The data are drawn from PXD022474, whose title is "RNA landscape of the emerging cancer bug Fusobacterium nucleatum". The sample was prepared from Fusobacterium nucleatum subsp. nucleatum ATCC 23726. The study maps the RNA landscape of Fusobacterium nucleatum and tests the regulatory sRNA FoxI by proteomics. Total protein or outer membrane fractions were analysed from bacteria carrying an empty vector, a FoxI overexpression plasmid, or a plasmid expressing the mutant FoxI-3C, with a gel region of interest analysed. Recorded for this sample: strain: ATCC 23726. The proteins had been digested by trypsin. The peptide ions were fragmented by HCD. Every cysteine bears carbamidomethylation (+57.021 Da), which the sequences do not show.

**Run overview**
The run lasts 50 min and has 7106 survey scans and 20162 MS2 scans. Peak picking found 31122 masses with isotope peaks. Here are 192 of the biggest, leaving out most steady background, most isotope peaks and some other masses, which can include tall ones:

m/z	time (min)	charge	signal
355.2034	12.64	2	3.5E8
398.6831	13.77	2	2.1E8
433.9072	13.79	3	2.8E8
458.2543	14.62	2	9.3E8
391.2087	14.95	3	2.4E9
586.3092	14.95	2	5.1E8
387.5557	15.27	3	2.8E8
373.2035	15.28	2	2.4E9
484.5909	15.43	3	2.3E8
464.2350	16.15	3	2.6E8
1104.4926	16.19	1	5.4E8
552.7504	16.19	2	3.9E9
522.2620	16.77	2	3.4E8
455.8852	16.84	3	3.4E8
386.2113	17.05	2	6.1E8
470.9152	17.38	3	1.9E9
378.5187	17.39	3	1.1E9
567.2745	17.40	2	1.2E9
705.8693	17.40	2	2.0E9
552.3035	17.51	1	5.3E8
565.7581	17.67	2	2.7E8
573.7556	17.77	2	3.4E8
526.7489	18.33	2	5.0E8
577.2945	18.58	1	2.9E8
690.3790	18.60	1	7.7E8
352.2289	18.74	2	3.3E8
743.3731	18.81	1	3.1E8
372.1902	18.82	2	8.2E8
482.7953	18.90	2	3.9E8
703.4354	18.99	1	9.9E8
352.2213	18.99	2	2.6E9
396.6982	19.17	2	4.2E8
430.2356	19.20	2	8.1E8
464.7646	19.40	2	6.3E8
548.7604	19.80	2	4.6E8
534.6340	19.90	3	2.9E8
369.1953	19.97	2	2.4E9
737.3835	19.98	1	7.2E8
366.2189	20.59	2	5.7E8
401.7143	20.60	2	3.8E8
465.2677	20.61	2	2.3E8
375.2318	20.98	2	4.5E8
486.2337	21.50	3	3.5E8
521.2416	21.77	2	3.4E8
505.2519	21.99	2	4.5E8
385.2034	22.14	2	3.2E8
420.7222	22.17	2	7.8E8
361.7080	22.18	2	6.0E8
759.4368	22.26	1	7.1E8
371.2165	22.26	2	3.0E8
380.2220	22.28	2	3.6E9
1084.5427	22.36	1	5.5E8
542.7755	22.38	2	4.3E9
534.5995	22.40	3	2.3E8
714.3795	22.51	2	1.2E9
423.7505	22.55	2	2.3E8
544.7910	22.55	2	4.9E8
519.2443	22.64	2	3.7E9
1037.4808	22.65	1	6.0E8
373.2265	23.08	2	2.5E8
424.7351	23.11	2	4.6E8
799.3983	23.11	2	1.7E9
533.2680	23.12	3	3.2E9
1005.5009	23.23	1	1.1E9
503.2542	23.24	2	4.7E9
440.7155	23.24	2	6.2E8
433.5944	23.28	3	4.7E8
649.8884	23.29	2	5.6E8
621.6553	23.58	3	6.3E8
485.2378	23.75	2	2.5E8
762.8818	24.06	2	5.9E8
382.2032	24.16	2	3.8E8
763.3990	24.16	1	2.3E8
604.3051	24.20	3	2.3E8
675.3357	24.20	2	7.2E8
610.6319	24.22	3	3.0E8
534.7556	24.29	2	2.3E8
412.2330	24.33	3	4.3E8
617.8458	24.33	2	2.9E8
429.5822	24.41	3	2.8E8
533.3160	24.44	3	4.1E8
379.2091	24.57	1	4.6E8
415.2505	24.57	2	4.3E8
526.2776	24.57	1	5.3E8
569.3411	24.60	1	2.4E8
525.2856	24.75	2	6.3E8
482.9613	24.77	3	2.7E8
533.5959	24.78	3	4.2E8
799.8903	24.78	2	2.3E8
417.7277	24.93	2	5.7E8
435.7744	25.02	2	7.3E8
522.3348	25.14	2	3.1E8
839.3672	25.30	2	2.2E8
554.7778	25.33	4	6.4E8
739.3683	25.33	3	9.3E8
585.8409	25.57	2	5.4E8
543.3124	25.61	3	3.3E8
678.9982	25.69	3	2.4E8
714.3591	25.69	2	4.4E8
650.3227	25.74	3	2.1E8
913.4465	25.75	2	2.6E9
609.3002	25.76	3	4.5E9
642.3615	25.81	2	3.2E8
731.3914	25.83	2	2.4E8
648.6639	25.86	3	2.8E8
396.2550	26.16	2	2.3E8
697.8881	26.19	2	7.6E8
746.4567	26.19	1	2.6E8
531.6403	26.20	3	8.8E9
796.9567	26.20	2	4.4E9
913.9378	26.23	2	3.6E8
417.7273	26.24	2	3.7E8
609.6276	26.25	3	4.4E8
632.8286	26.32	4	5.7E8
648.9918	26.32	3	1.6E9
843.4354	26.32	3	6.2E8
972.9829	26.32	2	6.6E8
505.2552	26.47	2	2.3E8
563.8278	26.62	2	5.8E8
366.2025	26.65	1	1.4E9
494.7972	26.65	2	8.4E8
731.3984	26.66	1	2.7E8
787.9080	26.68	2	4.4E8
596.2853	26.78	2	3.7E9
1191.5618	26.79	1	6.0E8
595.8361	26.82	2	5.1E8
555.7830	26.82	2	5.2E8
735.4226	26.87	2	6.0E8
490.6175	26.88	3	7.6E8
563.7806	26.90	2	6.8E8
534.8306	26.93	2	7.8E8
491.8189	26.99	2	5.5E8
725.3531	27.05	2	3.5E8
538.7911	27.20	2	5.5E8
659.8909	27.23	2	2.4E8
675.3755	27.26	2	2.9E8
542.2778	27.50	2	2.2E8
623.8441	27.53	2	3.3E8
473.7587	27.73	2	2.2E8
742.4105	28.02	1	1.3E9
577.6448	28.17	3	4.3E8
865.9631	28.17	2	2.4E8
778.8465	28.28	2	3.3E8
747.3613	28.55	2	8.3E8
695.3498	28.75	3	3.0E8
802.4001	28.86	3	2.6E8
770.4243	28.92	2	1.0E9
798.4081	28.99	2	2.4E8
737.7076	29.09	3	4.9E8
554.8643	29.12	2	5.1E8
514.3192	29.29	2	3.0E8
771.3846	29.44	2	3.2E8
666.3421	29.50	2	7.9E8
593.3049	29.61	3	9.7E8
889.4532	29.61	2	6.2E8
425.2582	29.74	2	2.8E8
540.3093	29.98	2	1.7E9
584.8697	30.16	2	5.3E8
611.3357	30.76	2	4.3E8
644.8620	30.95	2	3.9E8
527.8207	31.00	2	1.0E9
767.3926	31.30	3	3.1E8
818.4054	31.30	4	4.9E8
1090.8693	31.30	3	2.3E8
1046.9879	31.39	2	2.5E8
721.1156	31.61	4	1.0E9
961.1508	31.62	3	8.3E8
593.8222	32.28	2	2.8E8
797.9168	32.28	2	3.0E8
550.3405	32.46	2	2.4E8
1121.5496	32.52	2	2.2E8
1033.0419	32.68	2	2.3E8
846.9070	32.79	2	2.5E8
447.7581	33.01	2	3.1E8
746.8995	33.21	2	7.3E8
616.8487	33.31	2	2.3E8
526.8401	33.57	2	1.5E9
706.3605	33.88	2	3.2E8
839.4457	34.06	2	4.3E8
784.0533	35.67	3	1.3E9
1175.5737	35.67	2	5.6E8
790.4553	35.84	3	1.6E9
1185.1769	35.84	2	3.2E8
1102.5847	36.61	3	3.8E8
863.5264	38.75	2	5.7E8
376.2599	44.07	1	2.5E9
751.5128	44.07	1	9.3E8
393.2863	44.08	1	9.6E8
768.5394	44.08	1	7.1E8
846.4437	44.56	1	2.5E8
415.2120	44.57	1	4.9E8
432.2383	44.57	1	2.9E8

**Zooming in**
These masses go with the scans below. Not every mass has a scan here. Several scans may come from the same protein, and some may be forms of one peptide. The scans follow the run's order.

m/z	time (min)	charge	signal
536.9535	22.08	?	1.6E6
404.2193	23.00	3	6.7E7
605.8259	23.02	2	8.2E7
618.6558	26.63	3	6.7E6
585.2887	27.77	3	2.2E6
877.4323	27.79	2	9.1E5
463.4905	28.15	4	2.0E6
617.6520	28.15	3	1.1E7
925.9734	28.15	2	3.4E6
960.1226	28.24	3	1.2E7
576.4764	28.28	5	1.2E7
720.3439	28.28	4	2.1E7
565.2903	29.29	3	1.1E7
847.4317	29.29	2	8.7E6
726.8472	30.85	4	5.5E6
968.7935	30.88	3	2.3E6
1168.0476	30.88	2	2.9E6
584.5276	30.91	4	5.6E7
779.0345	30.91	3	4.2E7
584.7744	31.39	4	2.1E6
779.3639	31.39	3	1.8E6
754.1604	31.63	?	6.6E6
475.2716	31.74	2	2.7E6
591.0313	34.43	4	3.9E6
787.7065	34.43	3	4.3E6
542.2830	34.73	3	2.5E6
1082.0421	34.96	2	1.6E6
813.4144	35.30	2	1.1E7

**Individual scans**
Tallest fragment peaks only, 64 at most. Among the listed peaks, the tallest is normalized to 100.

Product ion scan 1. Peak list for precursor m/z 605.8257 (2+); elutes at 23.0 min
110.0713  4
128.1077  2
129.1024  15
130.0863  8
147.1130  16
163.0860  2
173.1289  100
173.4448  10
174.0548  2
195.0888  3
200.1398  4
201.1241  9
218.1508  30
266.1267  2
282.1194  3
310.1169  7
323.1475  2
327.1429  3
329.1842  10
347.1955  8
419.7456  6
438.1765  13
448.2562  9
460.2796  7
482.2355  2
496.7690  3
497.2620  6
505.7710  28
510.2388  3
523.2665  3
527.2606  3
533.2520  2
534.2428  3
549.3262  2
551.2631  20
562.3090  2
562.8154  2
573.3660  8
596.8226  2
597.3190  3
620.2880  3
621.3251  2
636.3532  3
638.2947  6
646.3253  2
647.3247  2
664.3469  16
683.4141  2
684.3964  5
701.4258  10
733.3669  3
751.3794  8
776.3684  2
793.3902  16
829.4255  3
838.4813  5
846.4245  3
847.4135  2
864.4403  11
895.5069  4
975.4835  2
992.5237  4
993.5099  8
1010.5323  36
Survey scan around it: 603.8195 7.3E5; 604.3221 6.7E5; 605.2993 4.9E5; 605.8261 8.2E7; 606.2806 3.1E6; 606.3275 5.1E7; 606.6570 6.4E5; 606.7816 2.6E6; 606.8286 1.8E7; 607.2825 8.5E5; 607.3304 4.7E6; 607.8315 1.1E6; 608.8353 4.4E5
Identified fragments: 147.11 (y1), 218.15 (y2), 347.20 (y3), 460.28 (y4), 573.37 (y5), 701.43 (y6), 838.48 (y7), 419.75 (y7 2+), 895.51 (y8), 448.26 (y8 2+), 1010.53 (y9), 505.77 (y9 2+), 562.31 (y10 2+), 201.12 (b2), 510.24 (b5), 638.29 (b6), 751.38 (b7), 993.51 (b9), 497.26 (b9 2+), 129.10 (y1-H2O), 130.09 (y1-NH3), 200.14 (y2-H2O), 329.18 (y3-H2O), 683.41 (y6-H2O), 684.40 (y6-NH3), 992.52 (y9-H2O), 496.77 (y9-H2O 2+), 620.29 (b6-H2O), 733.37 (b7-H2O), 173.13 (a2), 596.82 (prec-H2O 2+), 597.32 (prec-NH3 2+), 195.09 (internal GH), 266.13 (internal HQ), 310.12 (internal N[+0.9840]GH), 323.15 (internal GHQ), 438.18 (internal N[+0.9840]GHQ), 110.07 (immonium H), 562.82 (y10 2+ iso1)
What it could be:
- SIN[+0.9840]GHQLIEAK (secure, 99%)
From: Metallo-beta-lactamase domain protein (HMPREF0397_1186, D5RDA1)

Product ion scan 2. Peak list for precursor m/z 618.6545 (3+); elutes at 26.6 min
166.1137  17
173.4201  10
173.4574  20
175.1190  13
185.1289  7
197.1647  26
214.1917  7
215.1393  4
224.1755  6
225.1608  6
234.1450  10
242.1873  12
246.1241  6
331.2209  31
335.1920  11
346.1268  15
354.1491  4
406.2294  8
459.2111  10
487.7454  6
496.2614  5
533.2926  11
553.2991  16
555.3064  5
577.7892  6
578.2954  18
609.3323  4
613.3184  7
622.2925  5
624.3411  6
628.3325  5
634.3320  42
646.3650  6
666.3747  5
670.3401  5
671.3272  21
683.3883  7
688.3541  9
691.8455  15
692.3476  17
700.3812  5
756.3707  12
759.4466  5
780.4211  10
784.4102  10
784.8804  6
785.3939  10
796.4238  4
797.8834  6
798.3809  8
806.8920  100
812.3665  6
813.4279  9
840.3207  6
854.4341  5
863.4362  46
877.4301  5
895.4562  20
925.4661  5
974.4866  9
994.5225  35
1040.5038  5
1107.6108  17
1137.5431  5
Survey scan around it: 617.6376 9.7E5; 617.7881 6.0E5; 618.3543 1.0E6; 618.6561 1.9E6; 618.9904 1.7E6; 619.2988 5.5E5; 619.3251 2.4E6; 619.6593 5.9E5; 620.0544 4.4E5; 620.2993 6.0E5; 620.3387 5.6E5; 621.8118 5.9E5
Identified fragments: 175.12 (y1), 331.22 (y2), 166.11 (y2 2+), 688.35 (y6), 496.26 (y8 2+), 577.79 (y9 2+), 634.33 (y10 2+), 691.85 (y11 2+), 756.37 (y12 2+), 806.89 (y13 2+), 242.19 (b2), 700.38 (b6), 613.32 (y5-H2O), 670.34 (y6-H2O), 671.33 (y6-NH3), 784.41 (y7-NH3), 974.49 (y8-NH3), 487.75 (y8-NH3 2+), 1137.54 (y9-NH3), 797.88 (y13-H2O 2+), 798.38 (y13-NH3 2+), 854.43 (y14-H2O 2+), 224.18 (b2-H2O), 225.16 (b2-NH3), 214.19 (a2), 215.14 (internal IT), 346.13 (internal TED), 459.21 (internal ITED), 692.35 (y11 2+ iso1)
What it could be:
- KITEDLYW[+3.9949]IGANDRR (probable, 90%)
From: Metallo-beta-lactamase domain protein (HMPREF0397_1186, D5RDA1)

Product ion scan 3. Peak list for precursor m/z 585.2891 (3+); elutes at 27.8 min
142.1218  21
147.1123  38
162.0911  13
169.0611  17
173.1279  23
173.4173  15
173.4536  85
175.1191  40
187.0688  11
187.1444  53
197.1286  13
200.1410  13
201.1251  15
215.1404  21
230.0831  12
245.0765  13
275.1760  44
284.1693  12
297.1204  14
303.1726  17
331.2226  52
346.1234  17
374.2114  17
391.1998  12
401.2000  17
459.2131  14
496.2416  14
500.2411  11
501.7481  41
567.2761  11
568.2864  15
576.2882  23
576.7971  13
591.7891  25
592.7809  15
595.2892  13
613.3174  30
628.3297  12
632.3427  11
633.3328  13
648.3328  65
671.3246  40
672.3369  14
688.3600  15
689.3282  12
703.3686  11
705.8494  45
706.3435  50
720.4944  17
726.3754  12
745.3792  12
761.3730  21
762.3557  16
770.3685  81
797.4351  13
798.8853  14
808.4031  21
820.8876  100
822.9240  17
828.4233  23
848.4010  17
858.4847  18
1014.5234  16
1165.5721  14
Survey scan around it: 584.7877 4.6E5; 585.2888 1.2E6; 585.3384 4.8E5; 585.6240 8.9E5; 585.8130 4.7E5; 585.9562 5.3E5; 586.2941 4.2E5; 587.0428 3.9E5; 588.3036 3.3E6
Compared with scan 2, this peptide measures about 100.10 Da lighter. The peaks in common include that scan's y1, y2 and y6.
Identified fragments: 175.12 (y1), 331.22 (y2), 688.36 (y6), 591.79 (y9 2+), 648.33 (y10 2+), 705.85 (y11 2+), 770.37 (y12 2+), 820.89 (y13 2+), 215.14 (b2), 459.21 (b4), 613.32 (y5-H2O), 671.32 (y6-NH3), 501.75 (y8-NH3 2+), 761.37 (y12-H2O 2+), 197.13 (b2-H2O), 187.14 (a2), 245.08 (internal ED)
What it could be:
- ITEDLYW[+31.9898]IGANDRR (probable, 85%)
- something else (outside chance, 15%)
From: Metallo-beta-lactamase domain protein (HMPREF0397_1186, D5RDA1)

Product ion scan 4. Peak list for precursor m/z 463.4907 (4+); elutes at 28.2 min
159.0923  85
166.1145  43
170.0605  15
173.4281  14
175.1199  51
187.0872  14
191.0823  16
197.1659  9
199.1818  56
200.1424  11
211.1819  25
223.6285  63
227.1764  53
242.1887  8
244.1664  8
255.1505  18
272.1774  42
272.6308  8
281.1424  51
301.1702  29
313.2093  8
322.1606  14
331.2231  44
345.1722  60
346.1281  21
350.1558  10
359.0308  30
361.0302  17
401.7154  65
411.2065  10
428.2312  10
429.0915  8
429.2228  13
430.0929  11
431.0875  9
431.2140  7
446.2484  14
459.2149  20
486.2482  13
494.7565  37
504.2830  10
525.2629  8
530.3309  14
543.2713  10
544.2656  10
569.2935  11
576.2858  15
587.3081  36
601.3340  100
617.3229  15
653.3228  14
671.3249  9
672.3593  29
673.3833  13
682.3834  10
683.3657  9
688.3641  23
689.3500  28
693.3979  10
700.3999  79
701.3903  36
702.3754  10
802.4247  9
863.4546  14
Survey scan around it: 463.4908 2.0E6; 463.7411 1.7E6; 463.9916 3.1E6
Against scan 2, this peptide measures about 3.01 Da lighter. The peaks in common include scan 2's b2, y1, y2 and y2 2+. Moved by the same mass, divided by the ion's charge: scan 2's y8 2+ to 494.76, y9 2+ to 576.29.
Identified fragments: 175.12 (y1), 331.22 (y2), 166.11 (y2 2+), 446.25 (y3), 223.63 (y3 2+), 281.14 (y4 2+), 345.17 (y6 2+), 802.42 (y7), 401.72 (y7 2+), 494.76 (y8 2+), 576.29 (y9 2+), 242.19 (b2), 587.31 (b5), 700.40 (b6), 863.45 (b7), 313.21 (y2-H2O), 429.22 (y3-NH3), 543.27 (y4-H2O), 272.63 (y4-NH3 2+), 671.32 (y6-H2O), 486.25 (y8-NH3 2+), 569.29 (b5-H2O), 682.38 (b6-H2O), 683.37 (b6-NH3), 346.13 (internal TED), 428.23 (internal WIGA), 459.21 (internal ITED), 159.09 (immonium W)
What it could be:
- KITEDLYWIGAN[+0.9840]DRR (secure, 99%)
From: Metallo-beta-lactamase domain protein (HMPREF0397_1186, D5RDA1)

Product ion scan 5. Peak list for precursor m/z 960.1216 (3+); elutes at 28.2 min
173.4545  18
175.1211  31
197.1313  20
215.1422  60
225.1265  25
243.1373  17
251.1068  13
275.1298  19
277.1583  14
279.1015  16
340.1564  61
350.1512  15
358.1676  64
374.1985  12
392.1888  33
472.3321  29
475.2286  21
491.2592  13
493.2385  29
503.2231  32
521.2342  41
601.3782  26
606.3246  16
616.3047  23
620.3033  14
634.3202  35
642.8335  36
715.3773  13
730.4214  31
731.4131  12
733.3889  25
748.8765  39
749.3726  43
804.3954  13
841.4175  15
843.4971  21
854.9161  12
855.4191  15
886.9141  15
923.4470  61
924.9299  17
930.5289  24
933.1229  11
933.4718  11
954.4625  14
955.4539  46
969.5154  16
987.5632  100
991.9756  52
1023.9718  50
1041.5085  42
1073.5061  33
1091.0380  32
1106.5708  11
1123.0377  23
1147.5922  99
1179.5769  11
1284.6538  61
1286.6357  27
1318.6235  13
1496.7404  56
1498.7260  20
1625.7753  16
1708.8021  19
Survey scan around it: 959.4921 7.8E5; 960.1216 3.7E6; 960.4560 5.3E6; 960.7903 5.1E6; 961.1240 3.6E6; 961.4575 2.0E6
Identified fragments: 175.12 (y1), 472.33 (y4), 601.38 (y5), 730.42 (y6), 843.50 (y7), 930.53 (y8), 987.56 (y9), 1147.59 (y10), 1284.65 (y11), 642.83 (y11 2+), 1496.74 (y13), 748.88 (y13 2+), 1625.78 (y14), 886.91 (y15 2+), 955.45 (y16 2+), 1023.97 (y17 2+), 1073.51 (y18 2+), 1123.04 (y19 2+), 1179.58 (y20 2+), 1318.62 (y22 2+), 243.14 (b2), 358.17 (b3), 521.23 (b4), 634.32 (b5), 733.39 (b6), 969.52 (b8), 1106.57 (b9), 804.40 (y14-H2O 2+), 854.92 (y15-CH4SO 2+), 923.45 (y16-CH4SO 2+), 991.98 (y17-CH4SO 2+), 1041.51 (y18-CH4SO 2+), 1091.04 (y19-CH4SO 2+), 1286.64 (y22-CH4SO 2+), 225.13 (b2-H2O), 340.16 (b3-H2O), 503.22 (b4-H2O), 616.30 (b5-H2O), 715.38 (b6-H2O), 215.14 (a2), 493.24 (a4), 606.32 (a5), 954.46 (prec-NH3 3+), 251.11 (internal DY-CO), 275.13 (internal HH), 277.16 (internal YL), 279.10 (internal DY), 350.15 (internal PDH), 374.20 (internal VHH), 392.19 (internal LDY), 491.26 (internal DYLV), 749.37 (y13 2+ iso1), 855.42 (y15-CH4SO 2+ iso1)
What it could be:
- ELDYLVVHHM[+15.9949]EPDHCGSIEELALR (secure, 99%)
From: Metallo-beta-lactamase domain protein (HMPREF0397_1186, D5RDA1)

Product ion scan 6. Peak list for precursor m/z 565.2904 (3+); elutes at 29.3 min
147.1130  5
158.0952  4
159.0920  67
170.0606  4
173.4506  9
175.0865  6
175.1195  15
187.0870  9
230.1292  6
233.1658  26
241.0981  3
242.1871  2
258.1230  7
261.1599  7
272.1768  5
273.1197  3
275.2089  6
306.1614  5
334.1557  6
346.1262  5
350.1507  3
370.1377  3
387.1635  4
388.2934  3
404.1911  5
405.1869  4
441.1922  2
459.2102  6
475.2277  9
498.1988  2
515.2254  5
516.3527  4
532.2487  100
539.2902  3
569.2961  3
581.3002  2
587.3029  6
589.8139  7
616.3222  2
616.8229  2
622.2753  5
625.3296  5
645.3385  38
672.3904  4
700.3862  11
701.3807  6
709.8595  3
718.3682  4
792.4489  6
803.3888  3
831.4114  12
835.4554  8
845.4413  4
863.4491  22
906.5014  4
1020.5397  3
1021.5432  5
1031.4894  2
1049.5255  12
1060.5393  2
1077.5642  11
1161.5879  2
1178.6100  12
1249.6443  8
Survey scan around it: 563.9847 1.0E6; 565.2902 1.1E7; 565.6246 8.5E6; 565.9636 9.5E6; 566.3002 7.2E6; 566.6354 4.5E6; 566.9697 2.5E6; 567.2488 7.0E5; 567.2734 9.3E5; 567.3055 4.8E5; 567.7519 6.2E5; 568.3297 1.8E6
Against scan 4, this peptide measures about 157.08 Da lighter. Shared peaks include that scan's b2, b5, b6, b7 and y1. Moved by the same mass: that scan's y7 to 645.34 (y6 here).
Identified fragments: 175.12 (y1), 404.19 (y3), 475.23 (y4), 532.25 (y5), 645.34 (y6), 831.41 (y7), 242.19 (b2), 587.30 (b5), 700.39 (b6), 863.45 (b7), 1049.53 (b8), 158.10 (y1-NH3), 273.12 (y2-NH3), 387.16 (y3-NH3), 515.23 (y5-NH3), 569.30 (b5-H2O), 845.44 (b7-H2O), 672.39 (a6), 835.46 (a7), 1021.54 (a8), 346.13 (internal TED), 350.15 (internal YW), 459.21 (internal ITED), 159.09 (immonium W)
What it could be:
- KITEDLYWIGANDR (secure, 99%)
From: Metallo-beta-lactamase domain protein (HMPREF0397_1186, D5RDA1)

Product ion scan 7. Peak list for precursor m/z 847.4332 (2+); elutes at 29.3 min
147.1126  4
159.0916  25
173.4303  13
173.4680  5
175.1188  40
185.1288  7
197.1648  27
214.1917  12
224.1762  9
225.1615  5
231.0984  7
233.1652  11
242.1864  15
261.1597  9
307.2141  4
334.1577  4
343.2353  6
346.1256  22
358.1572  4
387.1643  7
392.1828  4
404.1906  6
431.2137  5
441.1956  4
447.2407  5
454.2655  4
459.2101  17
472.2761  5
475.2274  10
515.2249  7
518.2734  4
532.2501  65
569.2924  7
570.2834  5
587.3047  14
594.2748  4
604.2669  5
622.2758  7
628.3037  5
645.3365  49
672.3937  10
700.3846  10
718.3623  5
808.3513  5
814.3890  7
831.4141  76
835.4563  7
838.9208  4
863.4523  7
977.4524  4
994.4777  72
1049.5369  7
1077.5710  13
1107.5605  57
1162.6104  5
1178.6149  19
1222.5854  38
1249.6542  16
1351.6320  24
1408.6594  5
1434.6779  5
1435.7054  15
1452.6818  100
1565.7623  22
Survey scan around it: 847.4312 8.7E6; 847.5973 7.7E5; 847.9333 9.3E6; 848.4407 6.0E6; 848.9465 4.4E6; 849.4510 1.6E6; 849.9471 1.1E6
The same neutral mass as scan 6, in a different charge state and at about the same time. The peaks in common include that scan's b7, b8, y1, y3, y4, y5, y6 and y7.
Identified fragments: 175.12 (y1), 404.19 (y3), 475.23 (y4), 532.25 (y5), 645.34 (y6), 831.41 (y7), 994.48 (y8), 1107.56 (y9), 1222.59 (y10), 1351.63 (y11), 1452.68 (y12), 1565.76 (y13), 242.19 (b2), 343.24 (b3), 472.28 (b4), 587.30 (b5), 700.38 (b6), 863.45 (b7), 1049.54 (b8), 1162.61 (b9), 387.16 (y3-NH3), 515.22 (y5-NH3), 628.30 (y6-NH3), 814.39 (y7-NH3), 977.45 (y8-NH3), 1434.68 (y12-H2O), 224.18 (b2-H2O), 225.16 (b2-NH3), 454.27 (b4-H2O), 569.29 (b5-H2O), 570.28 (b5-NH3), 214.19 (a2), 672.39 (a6), 835.46 (a7), 838.92 (prec-NH3 2+), 231.10 (internal TE), 346.13 (internal TED), 392.18 (internal DLY), 459.21 (internal ITED), 159.09 (immonium W)
What it could be:
- KITEDLYWIGANDR (secure, 99%)
From: Metallo-beta-lactamase domain protein (HMPREF0397_1186, D5RDA1)

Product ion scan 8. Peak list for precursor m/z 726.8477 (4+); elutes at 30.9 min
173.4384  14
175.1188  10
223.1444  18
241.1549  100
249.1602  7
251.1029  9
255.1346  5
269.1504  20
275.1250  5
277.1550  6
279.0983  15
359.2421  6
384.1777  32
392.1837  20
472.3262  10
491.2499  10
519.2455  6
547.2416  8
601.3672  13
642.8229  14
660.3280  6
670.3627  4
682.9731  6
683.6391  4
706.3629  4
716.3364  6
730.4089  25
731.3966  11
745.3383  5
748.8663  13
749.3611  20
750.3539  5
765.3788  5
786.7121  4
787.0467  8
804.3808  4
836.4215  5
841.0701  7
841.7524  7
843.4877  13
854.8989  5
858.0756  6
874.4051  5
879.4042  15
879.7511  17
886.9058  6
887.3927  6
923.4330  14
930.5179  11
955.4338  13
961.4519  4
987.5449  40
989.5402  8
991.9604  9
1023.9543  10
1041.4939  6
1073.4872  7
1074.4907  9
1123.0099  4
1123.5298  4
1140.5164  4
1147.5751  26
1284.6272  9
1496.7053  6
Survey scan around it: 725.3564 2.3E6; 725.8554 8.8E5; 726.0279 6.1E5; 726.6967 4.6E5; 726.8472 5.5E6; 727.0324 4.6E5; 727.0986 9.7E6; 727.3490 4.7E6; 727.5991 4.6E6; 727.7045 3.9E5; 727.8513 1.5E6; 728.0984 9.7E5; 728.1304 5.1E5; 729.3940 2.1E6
Relative to scan 5, this peptide measures about 26.02 Da heavier. Shared peaks include scan 5's y10, y11, y11 2+, y13 2+, y15 2+, y16 2+, y17 2+ and y18 2+. Moved by the same mass: that scan's b2 to 269.15, b3 to 384.18, b4 to 547.24, b5 to 660.33.
Identified fragments: 175.12 (y1), 359.24 (y3), 472.33 (y4), 601.37 (y5), 730.41 (y6), 843.49 (y7), 930.52 (y8), 987.54 (y9), 1147.58 (y10), 1284.63 (y11), 642.82 (y11 2+), 1496.71 (y13), 748.87 (y13 2+), 886.91 (y15 2+), 955.43 (y16 2+), 1023.95 (y17 2+), 682.97 (y17 3+), 1073.49 (y18 2+), 1123.01 (y19 2+), 786.71 (y20 3+), 841.07 (y21 3+), 269.15 (b2), 384.18 (b3), 547.24 (b4), 660.33 (b5), 879.40 (b14 2+), 804.38 (y14-H2O 2+), 854.90 (y15-CH4SO 2+), 923.43 (y16-CH4SO 2+), 991.96 (y17-CH4SO 2+), 1041.49 (y18-CH4SO 2+), 241.15 (a2), 519.25 (a4), 249.16 (internal YL-CO), 251.10 (internal DY-CO), 275.13 (internal HH), 277.16 (internal YL), 279.10 (internal DY), 392.18 (internal LDY), 491.25 (internal DYLV), 749.36 (y13 2+ iso1), 787.05 (y20 3+ iso1)
What it could be:
- [+26.0157]-ELDYLVVHHM[+15.9949]EPDHCGSIEELALR (probable, 90%)
From: Metallo-beta-lactamase domain protein (HMPREF0397_1186, D5RDA1)

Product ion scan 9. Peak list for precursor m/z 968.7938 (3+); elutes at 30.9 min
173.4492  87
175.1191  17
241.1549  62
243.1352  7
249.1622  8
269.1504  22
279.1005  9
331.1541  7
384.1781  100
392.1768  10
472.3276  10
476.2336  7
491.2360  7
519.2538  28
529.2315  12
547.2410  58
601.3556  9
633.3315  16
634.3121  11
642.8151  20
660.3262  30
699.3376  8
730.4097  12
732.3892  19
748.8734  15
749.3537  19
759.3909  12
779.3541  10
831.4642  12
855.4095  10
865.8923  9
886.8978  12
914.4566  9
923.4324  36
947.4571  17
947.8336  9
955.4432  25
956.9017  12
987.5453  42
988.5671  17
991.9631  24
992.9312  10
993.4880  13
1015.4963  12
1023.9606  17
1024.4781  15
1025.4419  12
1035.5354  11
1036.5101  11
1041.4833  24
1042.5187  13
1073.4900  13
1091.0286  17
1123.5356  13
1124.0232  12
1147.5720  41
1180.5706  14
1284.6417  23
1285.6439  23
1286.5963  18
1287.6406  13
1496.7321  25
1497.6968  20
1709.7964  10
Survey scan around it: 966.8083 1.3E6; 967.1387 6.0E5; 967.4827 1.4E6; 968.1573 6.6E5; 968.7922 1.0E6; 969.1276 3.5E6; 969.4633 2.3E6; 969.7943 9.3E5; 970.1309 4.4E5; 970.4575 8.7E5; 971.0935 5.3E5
Same neutral mass as scan 8, in a different charge state and at about the same time. Recurring here: scan 8's y11, y11 2+, y13, y13 2+, y15 2+, y16 2+, y17 2+ and y18 2+.
Identified fragments: 175.12 (y1), 472.33 (y4), 601.36 (y5), 730.41 (y6), 987.55 (y9), 1147.57 (y10), 1284.64 (y11), 642.82 (y11 2+), 1496.73 (y13), 748.87 (y13 2+), 886.90 (y15 2+), 955.44 (y16 2+), 1023.96 (y17 2+), 1073.49 (y18 2+), 269.15 (b2), 384.18 (b3), 547.24 (b4), 660.33 (b5), 759.39 (b6), 634.31 (y11-NH3 2+), 923.43 (y16-CH4SO 2+), 991.96 (y17-CH4SO 2+), 529.23 (b4-H2O), 241.15 (a2), 947.46 (prec-CH4SO 3+), 243.14 (internal IE), 279.10 (internal DY), 1285.64 (y11 iso1)
What it could be:
- [+26.0157]-ELDYLVVHHM[+15.9949]EPDHCGSIEELALR (probable, 90%)
From: Metallo-beta-lactamase domain protein (HMPREF0397_1186, D5RDA1)

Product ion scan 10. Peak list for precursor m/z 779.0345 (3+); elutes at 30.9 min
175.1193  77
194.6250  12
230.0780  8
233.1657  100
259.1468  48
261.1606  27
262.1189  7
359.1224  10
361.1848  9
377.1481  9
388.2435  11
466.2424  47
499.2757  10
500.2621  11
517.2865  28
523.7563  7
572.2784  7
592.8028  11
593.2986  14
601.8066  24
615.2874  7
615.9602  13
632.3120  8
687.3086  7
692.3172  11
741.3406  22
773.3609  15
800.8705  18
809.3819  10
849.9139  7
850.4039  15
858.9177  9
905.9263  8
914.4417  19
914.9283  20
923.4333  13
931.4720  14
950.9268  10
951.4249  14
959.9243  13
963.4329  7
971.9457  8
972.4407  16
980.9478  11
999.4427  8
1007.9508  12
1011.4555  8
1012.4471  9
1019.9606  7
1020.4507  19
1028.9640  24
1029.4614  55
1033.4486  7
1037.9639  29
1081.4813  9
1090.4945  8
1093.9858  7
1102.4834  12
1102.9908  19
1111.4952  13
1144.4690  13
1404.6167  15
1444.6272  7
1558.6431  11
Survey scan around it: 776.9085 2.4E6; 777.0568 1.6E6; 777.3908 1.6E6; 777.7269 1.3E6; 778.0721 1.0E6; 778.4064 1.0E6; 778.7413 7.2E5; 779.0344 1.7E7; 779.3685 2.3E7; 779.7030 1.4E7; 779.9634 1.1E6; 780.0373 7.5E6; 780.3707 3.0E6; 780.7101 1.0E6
Identified fragments: 175.12 (y1), 388.24 (y3), 194.63 (y3 2+), 517.29 (y4), 259.15 (y4 2+), 632.31 (y5), 931.47 (y7), 466.24 (y7 2+), 523.76 (y8 2+), 601.81 (y9 2+), 809.38 (y12 2+), 858.92 (y13 2+), 923.43 (y14 2+), 980.95 (y15 2+), 1037.96 (y16 2+), 692.32 (y16 3+), 1111.50 (y17 2+), 741.34 (y17 3+), 261.16 (b2), 1404.62 (b11), 499.28 (y4-H2O), 500.26 (y4-NH3), 615.29 (y5-NH3), 914.44 (y7-NH3), 592.80 (y9-H2O 2+), 593.30 (y9-NH3 2+), 800.87 (y12-NH3 2+), 849.91 (y13-H2O 2+), 850.40 (y13-NH3 2+), 914.93 (y14-NH3 2+), 971.95 (y15-H2O 2+), 972.44 (y15-NH3 2+), 1028.96 (y16-H2O 2+), 1102.99 (y17-NH3 2+), 233.17 (a2), 773.36 (prec-NH3 3+), 230.08 (internal ND), 262.12 (internal FN), 359.12 (internal NDE), 377.15 (internal FND), 1029.46 (y16-H2O 2+ iso1)
What it could be:
- LFNDEVNWDRDWLDEGRR (secure, 99%)
From: Metallo-beta-lactamase domain protein (HMPREF0397_1186, D5RDA1)

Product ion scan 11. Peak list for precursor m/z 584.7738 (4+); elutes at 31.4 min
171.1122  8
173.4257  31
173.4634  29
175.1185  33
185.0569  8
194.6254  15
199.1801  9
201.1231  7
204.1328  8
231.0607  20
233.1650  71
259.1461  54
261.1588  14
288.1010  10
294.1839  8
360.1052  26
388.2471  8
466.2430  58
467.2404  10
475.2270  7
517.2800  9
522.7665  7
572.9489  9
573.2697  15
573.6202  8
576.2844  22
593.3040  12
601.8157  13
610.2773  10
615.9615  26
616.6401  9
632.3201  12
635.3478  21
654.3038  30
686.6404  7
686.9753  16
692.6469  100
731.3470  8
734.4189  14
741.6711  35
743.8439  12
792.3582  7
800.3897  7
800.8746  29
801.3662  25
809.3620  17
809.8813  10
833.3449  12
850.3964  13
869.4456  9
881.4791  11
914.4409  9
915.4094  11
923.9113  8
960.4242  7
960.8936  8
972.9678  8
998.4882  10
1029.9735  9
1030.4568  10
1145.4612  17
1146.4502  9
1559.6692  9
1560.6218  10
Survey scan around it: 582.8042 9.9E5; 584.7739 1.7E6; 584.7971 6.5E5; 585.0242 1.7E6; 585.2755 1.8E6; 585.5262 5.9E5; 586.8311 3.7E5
Against scan 10, this peptide measures about 0.98 Da heavier. The peaks in common include that scan's y1, y3, y3 2+, y4, y4 2+, y5, y7 2+ and y9 2+. Shifted by that mass, divided by the ion's charge: scan 10's y12 2+ to 809.88, y14 2+ to 923.91, y16 3+ to 692.65, y17 3+ to 741.67.
Identified fragments: 175.12 (y1), 388.25 (y3), 194.63 (y3 2+), 517.28 (y4), 259.15 (y4 2+), 632.32 (y5), 466.24 (y7 2+), 601.82 (y9 2+), 809.88 (y12 2+), 573.27 (y13 3+), 923.91 (y14 2+), 692.65 (y16 3+), 741.67 (y17 3+), 261.16 (b2), 914.44 (y7-NH3), 743.84 (y11-NH3 2+), 800.87 (y12-H2O 2+), 801.37 (y12-NH3 2+), 850.40 (y13-H2O 2+), 915.41 (y14-NH3 2+), 233.17 (a2)
What it could be:
- LFNDEVN[+0.9840]WDRDWLDEGRR (probable, 85%)
- LFN[+0.9840]DEVNWDRDWLDEGRR (outside chance, 10%)
Positional isomers that this scan does not fully resolve.
From: Metallo-beta-lactamase domain protein (HMPREF0397_1186, D5RDA1)

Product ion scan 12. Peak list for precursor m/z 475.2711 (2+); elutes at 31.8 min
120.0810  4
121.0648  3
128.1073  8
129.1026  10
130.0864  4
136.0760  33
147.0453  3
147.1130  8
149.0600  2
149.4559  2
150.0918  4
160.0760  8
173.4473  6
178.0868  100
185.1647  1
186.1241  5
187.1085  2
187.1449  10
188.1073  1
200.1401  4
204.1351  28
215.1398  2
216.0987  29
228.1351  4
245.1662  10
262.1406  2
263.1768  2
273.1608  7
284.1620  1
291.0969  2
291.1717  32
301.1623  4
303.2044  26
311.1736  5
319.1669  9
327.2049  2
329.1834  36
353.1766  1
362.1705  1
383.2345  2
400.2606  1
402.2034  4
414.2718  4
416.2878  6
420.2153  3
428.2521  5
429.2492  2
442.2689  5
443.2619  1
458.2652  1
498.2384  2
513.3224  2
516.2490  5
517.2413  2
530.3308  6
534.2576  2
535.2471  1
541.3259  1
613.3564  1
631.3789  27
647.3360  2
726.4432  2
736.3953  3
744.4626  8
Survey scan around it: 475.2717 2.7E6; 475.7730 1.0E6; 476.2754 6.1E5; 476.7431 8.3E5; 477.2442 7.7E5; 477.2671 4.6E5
Identified fragments: 147.11 (y1), 204.14 (y2), 303.20 (y3), 416.29 (y4), 530.33 (y5), 631.38 (y6), 744.46 (y7), 319.17 (b2), 420.22 (b3), 534.26 (b4), 647.34 (b5), 129.10 (y1-H2O), 130.09 (y1-NH3), 186.12 (y2-H2O), 187.11 (y2-NH3), 402.20 (b3-H2O), 516.25 (b4-H2O), 178.09 (a1), 291.17 (a2), 187.14 (internal LT-CO), 200.14 (internal NI-CO), 215.14 (internal LT), 216.10 (internal TN), 228.14 (internal NI), 311.17 (internal LTN-H2O), 327.20 (internal NIV), 329.18 (internal LTN), 428.25 (internal TNIV), 442.27 (internal LTNI), 136.08 (immonium Y)
What it could be:
- [+42.0106]-YLTNIVGK (probable, 90%)
From: Metallo-beta-lactamase domain protein (HMPREF0397_1186, D5RDA1)

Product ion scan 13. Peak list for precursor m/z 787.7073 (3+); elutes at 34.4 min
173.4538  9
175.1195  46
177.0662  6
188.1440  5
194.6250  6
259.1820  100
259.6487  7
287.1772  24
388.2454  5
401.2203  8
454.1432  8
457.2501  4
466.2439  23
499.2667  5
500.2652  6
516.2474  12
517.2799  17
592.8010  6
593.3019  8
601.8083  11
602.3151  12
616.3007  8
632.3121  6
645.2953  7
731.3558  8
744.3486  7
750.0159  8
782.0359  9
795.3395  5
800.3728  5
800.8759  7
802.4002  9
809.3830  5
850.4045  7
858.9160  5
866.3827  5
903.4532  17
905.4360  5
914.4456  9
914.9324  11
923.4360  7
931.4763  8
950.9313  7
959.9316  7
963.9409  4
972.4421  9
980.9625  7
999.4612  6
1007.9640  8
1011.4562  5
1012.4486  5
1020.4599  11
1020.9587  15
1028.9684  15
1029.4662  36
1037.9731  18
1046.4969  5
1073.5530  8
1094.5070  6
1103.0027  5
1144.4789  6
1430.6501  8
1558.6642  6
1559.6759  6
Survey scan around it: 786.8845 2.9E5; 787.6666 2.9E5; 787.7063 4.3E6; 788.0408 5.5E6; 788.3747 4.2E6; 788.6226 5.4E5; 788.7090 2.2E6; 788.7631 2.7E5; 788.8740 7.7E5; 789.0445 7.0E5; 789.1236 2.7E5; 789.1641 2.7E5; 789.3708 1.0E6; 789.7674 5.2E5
Compared with scan 10, this peptide measures about 26.02 Da heavier. Shared peaks include scan 10's y7, y7 2+, y9 2+, y12 2+, y13 2+, y14 2+, y15 2+ and y16 2+. Moved by the same mass: that scan's b2 to 287.18, b11 to 1430.65.
Identified fragments: 175.12 (y1), 388.25 (y3), 194.63 (y3 2+), 517.28 (y4), 632.31 (y5), 931.48 (y7), 466.24 (y7 2+), 1046.50 (y8), 601.81 (y9 2+), 809.38 (y12 2+), 858.92 (y13 2+), 923.44 (y14 2+), 980.96 (y15 2+), 1037.97 (y16 2+), 287.18 (b2), 401.22 (b3), 516.25 (b4), 645.30 (b5), 744.35 (b6), 1430.65 (b11), 500.27 (y4-NH3), 914.45 (y7-NH3), 1029.47 (y8-NH3), 592.80 (y9-H2O 2+), 593.30 (y9-NH3 2+), 800.37 (y12-H2O 2+), 800.88 (y12-NH3 2+), 850.40 (y13-NH3 2+), 914.93 (y14-NH3 2+), 972.44 (y15-NH3 2+), 1028.97 (y16-H2O 2+), 1103.00 (y17-NH3 2+), 259.18 (a2), 782.04 (prec-NH3 3+), 602.32 (y9 2+ iso1)
What it could be:
- [+26.0157]-LFNDEVNWDRDWLDEGRR (probable, 85%)
- something else (outside chance, 15%)
From: Metallo-beta-lactamase domain protein (HMPREF0397_1186, D5RDA1)

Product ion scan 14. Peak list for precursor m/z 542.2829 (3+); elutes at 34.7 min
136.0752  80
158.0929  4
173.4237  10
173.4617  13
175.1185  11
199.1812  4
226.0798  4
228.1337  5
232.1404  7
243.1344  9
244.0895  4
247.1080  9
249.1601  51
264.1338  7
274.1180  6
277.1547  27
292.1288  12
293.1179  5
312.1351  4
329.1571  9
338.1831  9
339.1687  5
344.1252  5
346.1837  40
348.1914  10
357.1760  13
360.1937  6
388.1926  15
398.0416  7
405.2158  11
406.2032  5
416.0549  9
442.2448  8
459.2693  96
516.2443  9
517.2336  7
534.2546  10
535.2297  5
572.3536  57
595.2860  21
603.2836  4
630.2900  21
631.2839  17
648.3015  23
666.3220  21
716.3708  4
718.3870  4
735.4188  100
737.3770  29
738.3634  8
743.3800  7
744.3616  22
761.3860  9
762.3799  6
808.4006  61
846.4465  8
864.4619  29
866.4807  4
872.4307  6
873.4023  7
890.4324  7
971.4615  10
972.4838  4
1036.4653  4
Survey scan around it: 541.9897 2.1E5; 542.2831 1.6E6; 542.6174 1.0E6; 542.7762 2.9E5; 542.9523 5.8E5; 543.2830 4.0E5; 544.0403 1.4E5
Identified fragments: 175.12 (y1), 232.14 (y2), 346.18 (y3), 459.27 (y4), 572.35 (y5), 735.42 (y6), 864.46 (y7), 292.13 (b2), 405.22 (b3), 534.25 (b4), 648.30 (b5), 761.39 (b6), 890.43 (b7), 158.09 (y1-NH3), 329.16 (y3-NH3), 442.24 (y4-NH3), 718.39 (y6-NH3), 846.45 (y7-H2O), 274.12 (b2-H2O), 388.19 (b3-NH3), 516.24 (b4-H2O), 517.23 (b4-NH3), 630.29 (b5-H2O), 631.28 (b5-NH3), 743.38 (b6-H2O), 744.36 (b6-NH3), 872.43 (b7-H2O), 873.40 (b7-NH3), 1036.47 (b8-NH3), 264.13 (a2), 228.13 (internal NI), 243.13 (internal IE), 339.17 (internal IEN-H2O), 357.18 (internal IEN), 136.08 (immonium Y)
What it could be:
- QYIENIEYLLNGR (secure, 99%)
From: Metallo-beta-lactamase domain protein (HMPREF0397_1186, D5RDA1)
Probably co-isolated: LYAAAGAEYR (2+, m/z 542.78): 277.15 (b2), 338.18 (y2), 348.19 (b3), 595.29 (y5), 666.32 (y6), 808.40 (y8), 971.46 (y9)

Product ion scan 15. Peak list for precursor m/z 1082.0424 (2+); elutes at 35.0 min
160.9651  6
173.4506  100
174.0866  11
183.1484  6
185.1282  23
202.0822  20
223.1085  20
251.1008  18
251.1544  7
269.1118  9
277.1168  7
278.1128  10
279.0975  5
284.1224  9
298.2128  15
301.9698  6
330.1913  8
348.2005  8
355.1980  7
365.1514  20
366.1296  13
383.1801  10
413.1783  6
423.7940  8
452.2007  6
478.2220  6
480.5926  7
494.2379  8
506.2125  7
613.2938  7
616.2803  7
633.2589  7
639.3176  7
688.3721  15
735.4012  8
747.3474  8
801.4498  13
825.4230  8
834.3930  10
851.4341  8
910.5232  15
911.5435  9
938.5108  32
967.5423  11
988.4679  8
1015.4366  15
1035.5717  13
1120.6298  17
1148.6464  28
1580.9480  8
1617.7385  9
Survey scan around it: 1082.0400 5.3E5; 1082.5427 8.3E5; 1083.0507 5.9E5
Identified fragments: 269.11 (y2), 633.26 (y5), 1015.44 (y9), 185.13 (b2), 298.21 (b3), 688.37 (b6), 801.45 (b7), 938.51 (b8), 1035.57 (b9), 1148.65 (b10), 251.10 (y2-H2O), 366.13 (y3-NH3), 284.12 (internal PEG), 348.20 (internal IHP), 494.24 (internal ENIH)
What it could be:
- LALFENIHPIPEGVSYNSY (secure, 99%)
From: Metallo-beta-lactamase domain protein (HMPREF0397_1186, D5RDA1)

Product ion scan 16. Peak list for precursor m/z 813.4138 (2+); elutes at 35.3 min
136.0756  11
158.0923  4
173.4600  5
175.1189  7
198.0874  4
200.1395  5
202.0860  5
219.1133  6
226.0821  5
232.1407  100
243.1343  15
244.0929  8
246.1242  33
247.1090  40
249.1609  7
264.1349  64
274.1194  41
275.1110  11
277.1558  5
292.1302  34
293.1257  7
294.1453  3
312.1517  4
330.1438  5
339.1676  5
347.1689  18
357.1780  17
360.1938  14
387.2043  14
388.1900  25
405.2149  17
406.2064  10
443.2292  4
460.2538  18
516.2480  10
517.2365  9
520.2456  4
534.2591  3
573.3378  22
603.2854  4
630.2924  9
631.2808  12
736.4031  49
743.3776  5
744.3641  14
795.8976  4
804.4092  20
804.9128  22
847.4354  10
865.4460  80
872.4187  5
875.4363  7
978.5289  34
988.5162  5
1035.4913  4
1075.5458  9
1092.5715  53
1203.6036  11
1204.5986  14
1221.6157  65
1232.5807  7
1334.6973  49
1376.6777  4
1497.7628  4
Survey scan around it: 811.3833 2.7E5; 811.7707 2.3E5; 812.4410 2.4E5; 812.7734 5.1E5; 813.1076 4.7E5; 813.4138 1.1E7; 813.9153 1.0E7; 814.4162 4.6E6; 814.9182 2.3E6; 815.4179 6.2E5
Compared with scan 14, the neutral mass is about 0.99 Da heavier. Recurring here: scan 14's b2, b3, b4, y1 and y2. Shifted by that mass: scan 14's y3 to 347.17, y4 to 460.25, y5 to 573.34, y6 to 736.40, y7 to 865.45.
Identified fragments: 175.12 (y1), 232.14 (y2), 347.17 (y3), 460.25 (y4), 573.34 (y5), 736.40 (y6), 865.45 (y7), 978.53 (y8), 1092.57 (y9), 1221.62 (y10), 1334.70 (y11), 1497.76 (y12), 292.13 (b2), 405.21 (b3), 534.26 (b4), 158.09 (y1-NH3), 330.14 (y3-NH3), 443.23 (y4-NH3), 360.19 (y6-NH3 2+), 847.44 (y7-H2O), 1075.55 (y9-NH3), 1203.60 (y10-H2O), 1204.60 (y10-NH3), 274.12 (b2-H2O), 387.20 (b3-H2O), 388.19 (b3-NH3), 516.25 (b4-H2O), 517.24 (b4-NH3), 630.29 (b5-H2O), 631.28 (b5-NH3), 743.38 (b6-H2O), 744.36 (b6-NH3), 872.42 (b7-H2O), 1035.49 (b8-H2O), 1376.68 (b11-H2O), 264.13 (a2), 804.41 (prec-H2O 2+), 226.08 (internal EN-H2O), 243.13 (internal IE), 244.09 (internal EN), 249.16 (internal YI-CO), 277.16 (internal YI), 339.17 (internal IEN-H2O), 357.18 (internal IEN), 520.25 (internal YIEN), 136.08 (immonium Y), 804.91 (prec-H2O 2+ iso1)
What it could be:
- QYIENIEYLLN[+0.9840]GR (secure, 99%)
From: Metallo-beta-lactamase domain protein (HMPREF0397_1186, D5RDA1)

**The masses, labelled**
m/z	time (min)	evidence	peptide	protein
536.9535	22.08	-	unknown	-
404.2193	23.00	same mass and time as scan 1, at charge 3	SIN[+0.9840]GHQLIEAK	Metallo-beta-lactamase domain protein (D5RDA1)
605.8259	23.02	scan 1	SIN[+0.9840]GHQLIEAK	Metallo-beta-lactamase domain protein (D5RDA1)
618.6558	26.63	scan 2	KITEDLYW[+3.9949]IGANDRR	Metallo-beta-lactamase domain protein (D5RDA1)
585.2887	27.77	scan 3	ITEDLYW[+31.9898]IGANDRR	Metallo-beta-lactamase domain protein (D5RDA1)
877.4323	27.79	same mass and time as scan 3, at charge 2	ITEDLYW[+31.9898]IGANDRR	Metallo-beta-lactamase domain protein (D5RDA1)
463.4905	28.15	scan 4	KITEDLYWIGAN[+0.9840]DRR	Metallo-beta-lactamase domain protein (D5RDA1)
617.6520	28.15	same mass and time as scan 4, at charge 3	KITEDLYWIGAN[+0.9840]DRR	Metallo-beta-lactamase domain protein (D5RDA1)
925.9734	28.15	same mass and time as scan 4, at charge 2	KITEDLYWIGAN[+0.9840]DRR	Metallo-beta-lactamase domain protein (D5RDA1)
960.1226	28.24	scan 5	ELDYLVVHHM[+15.9949]EPDHCGSIEELALR	Metallo-beta-lactamase domain protein (D5RDA1)
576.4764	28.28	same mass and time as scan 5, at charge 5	ELDYLVVHHM[+15.9949]EPDHCGSIEELALR	Metallo-beta-lactamase domain protein (D5RDA1)
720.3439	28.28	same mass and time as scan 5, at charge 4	ELDYLVVHHM[+15.9949]EPDHCGSIEELALR	Metallo-beta-lactamase domain protein (D5RDA1)
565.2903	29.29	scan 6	KITEDLYWIGANDR	Metallo-beta-lactamase domain protein (D5RDA1)
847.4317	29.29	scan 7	KITEDLYWIGANDR	Metallo-beta-lactamase domain protein (D5RDA1)
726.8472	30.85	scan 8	[+26.0157]-ELDYLVVHHM[+15.9949]EPDHCGSIEELALR	Metallo-beta-lactamase domain protein (D5RDA1)
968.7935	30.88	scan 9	[+26.0157]-ELDYLVVHHM[+15.9949]EPDHCGSIEELALR	Metallo-beta-lactamase domain protein (D5RDA1)
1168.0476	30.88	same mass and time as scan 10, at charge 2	LFNDEVNWDRDWLDEGRR	Metallo-beta-lactamase domain protein (D5RDA1)
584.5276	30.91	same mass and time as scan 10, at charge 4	LFNDEVNWDRDWLDEGRR	Metallo-beta-lactamase domain protein (D5RDA1)
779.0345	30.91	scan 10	LFNDEVNWDRDWLDEGRR	Metallo-beta-lactamase domain protein (D5RDA1)
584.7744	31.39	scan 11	LFNDEVN[+0.9840]WDRDWLDEGRR (site uncertain)	Metallo-beta-lactamase domain protein (D5RDA1)
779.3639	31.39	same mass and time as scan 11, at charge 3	LFNDEVN[+0.9840]WDRDWLDEGRR (site uncertain)	Metallo-beta-lactamase domain protein (D5RDA1)
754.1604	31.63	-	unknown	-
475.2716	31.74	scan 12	[+42.0106]-YLTNIVGK	Metallo-beta-lactamase domain protein (D5RDA1)
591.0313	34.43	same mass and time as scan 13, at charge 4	[+26.0157]-LFNDEVNWDRDWLDEGRR	Metallo-beta-lactamase domain protein (D5RDA1)
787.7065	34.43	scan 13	[+26.0157]-LFNDEVNWDRDWLDEGRR	Metallo-beta-lactamase domain protein (D5RDA1)
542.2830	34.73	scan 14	QYIENIEYLLNGR	Metallo-beta-lactamase domain protein (D5RDA1)
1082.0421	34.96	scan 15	LALFENIHPIPEGVSYNSY	Metallo-beta-lactamase domain protein (D5RDA1)
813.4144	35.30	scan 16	QYIENIEYLLN[+0.9840]GR	Metallo-beta-lactamase domain protein (D5RDA1)

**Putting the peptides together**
- Scans 1, 2, 3, 4, 5, 6, 7, 8, 9, 10, 11, 12, 13, 14, 15 and 16: 9 peptides of Metallo-beta-lactamase domain protein (HMPREF0397_1186, D5RDA1). These scans cover residues 6-39, 59-95, 118-128 and 180-205 of its 405 residues.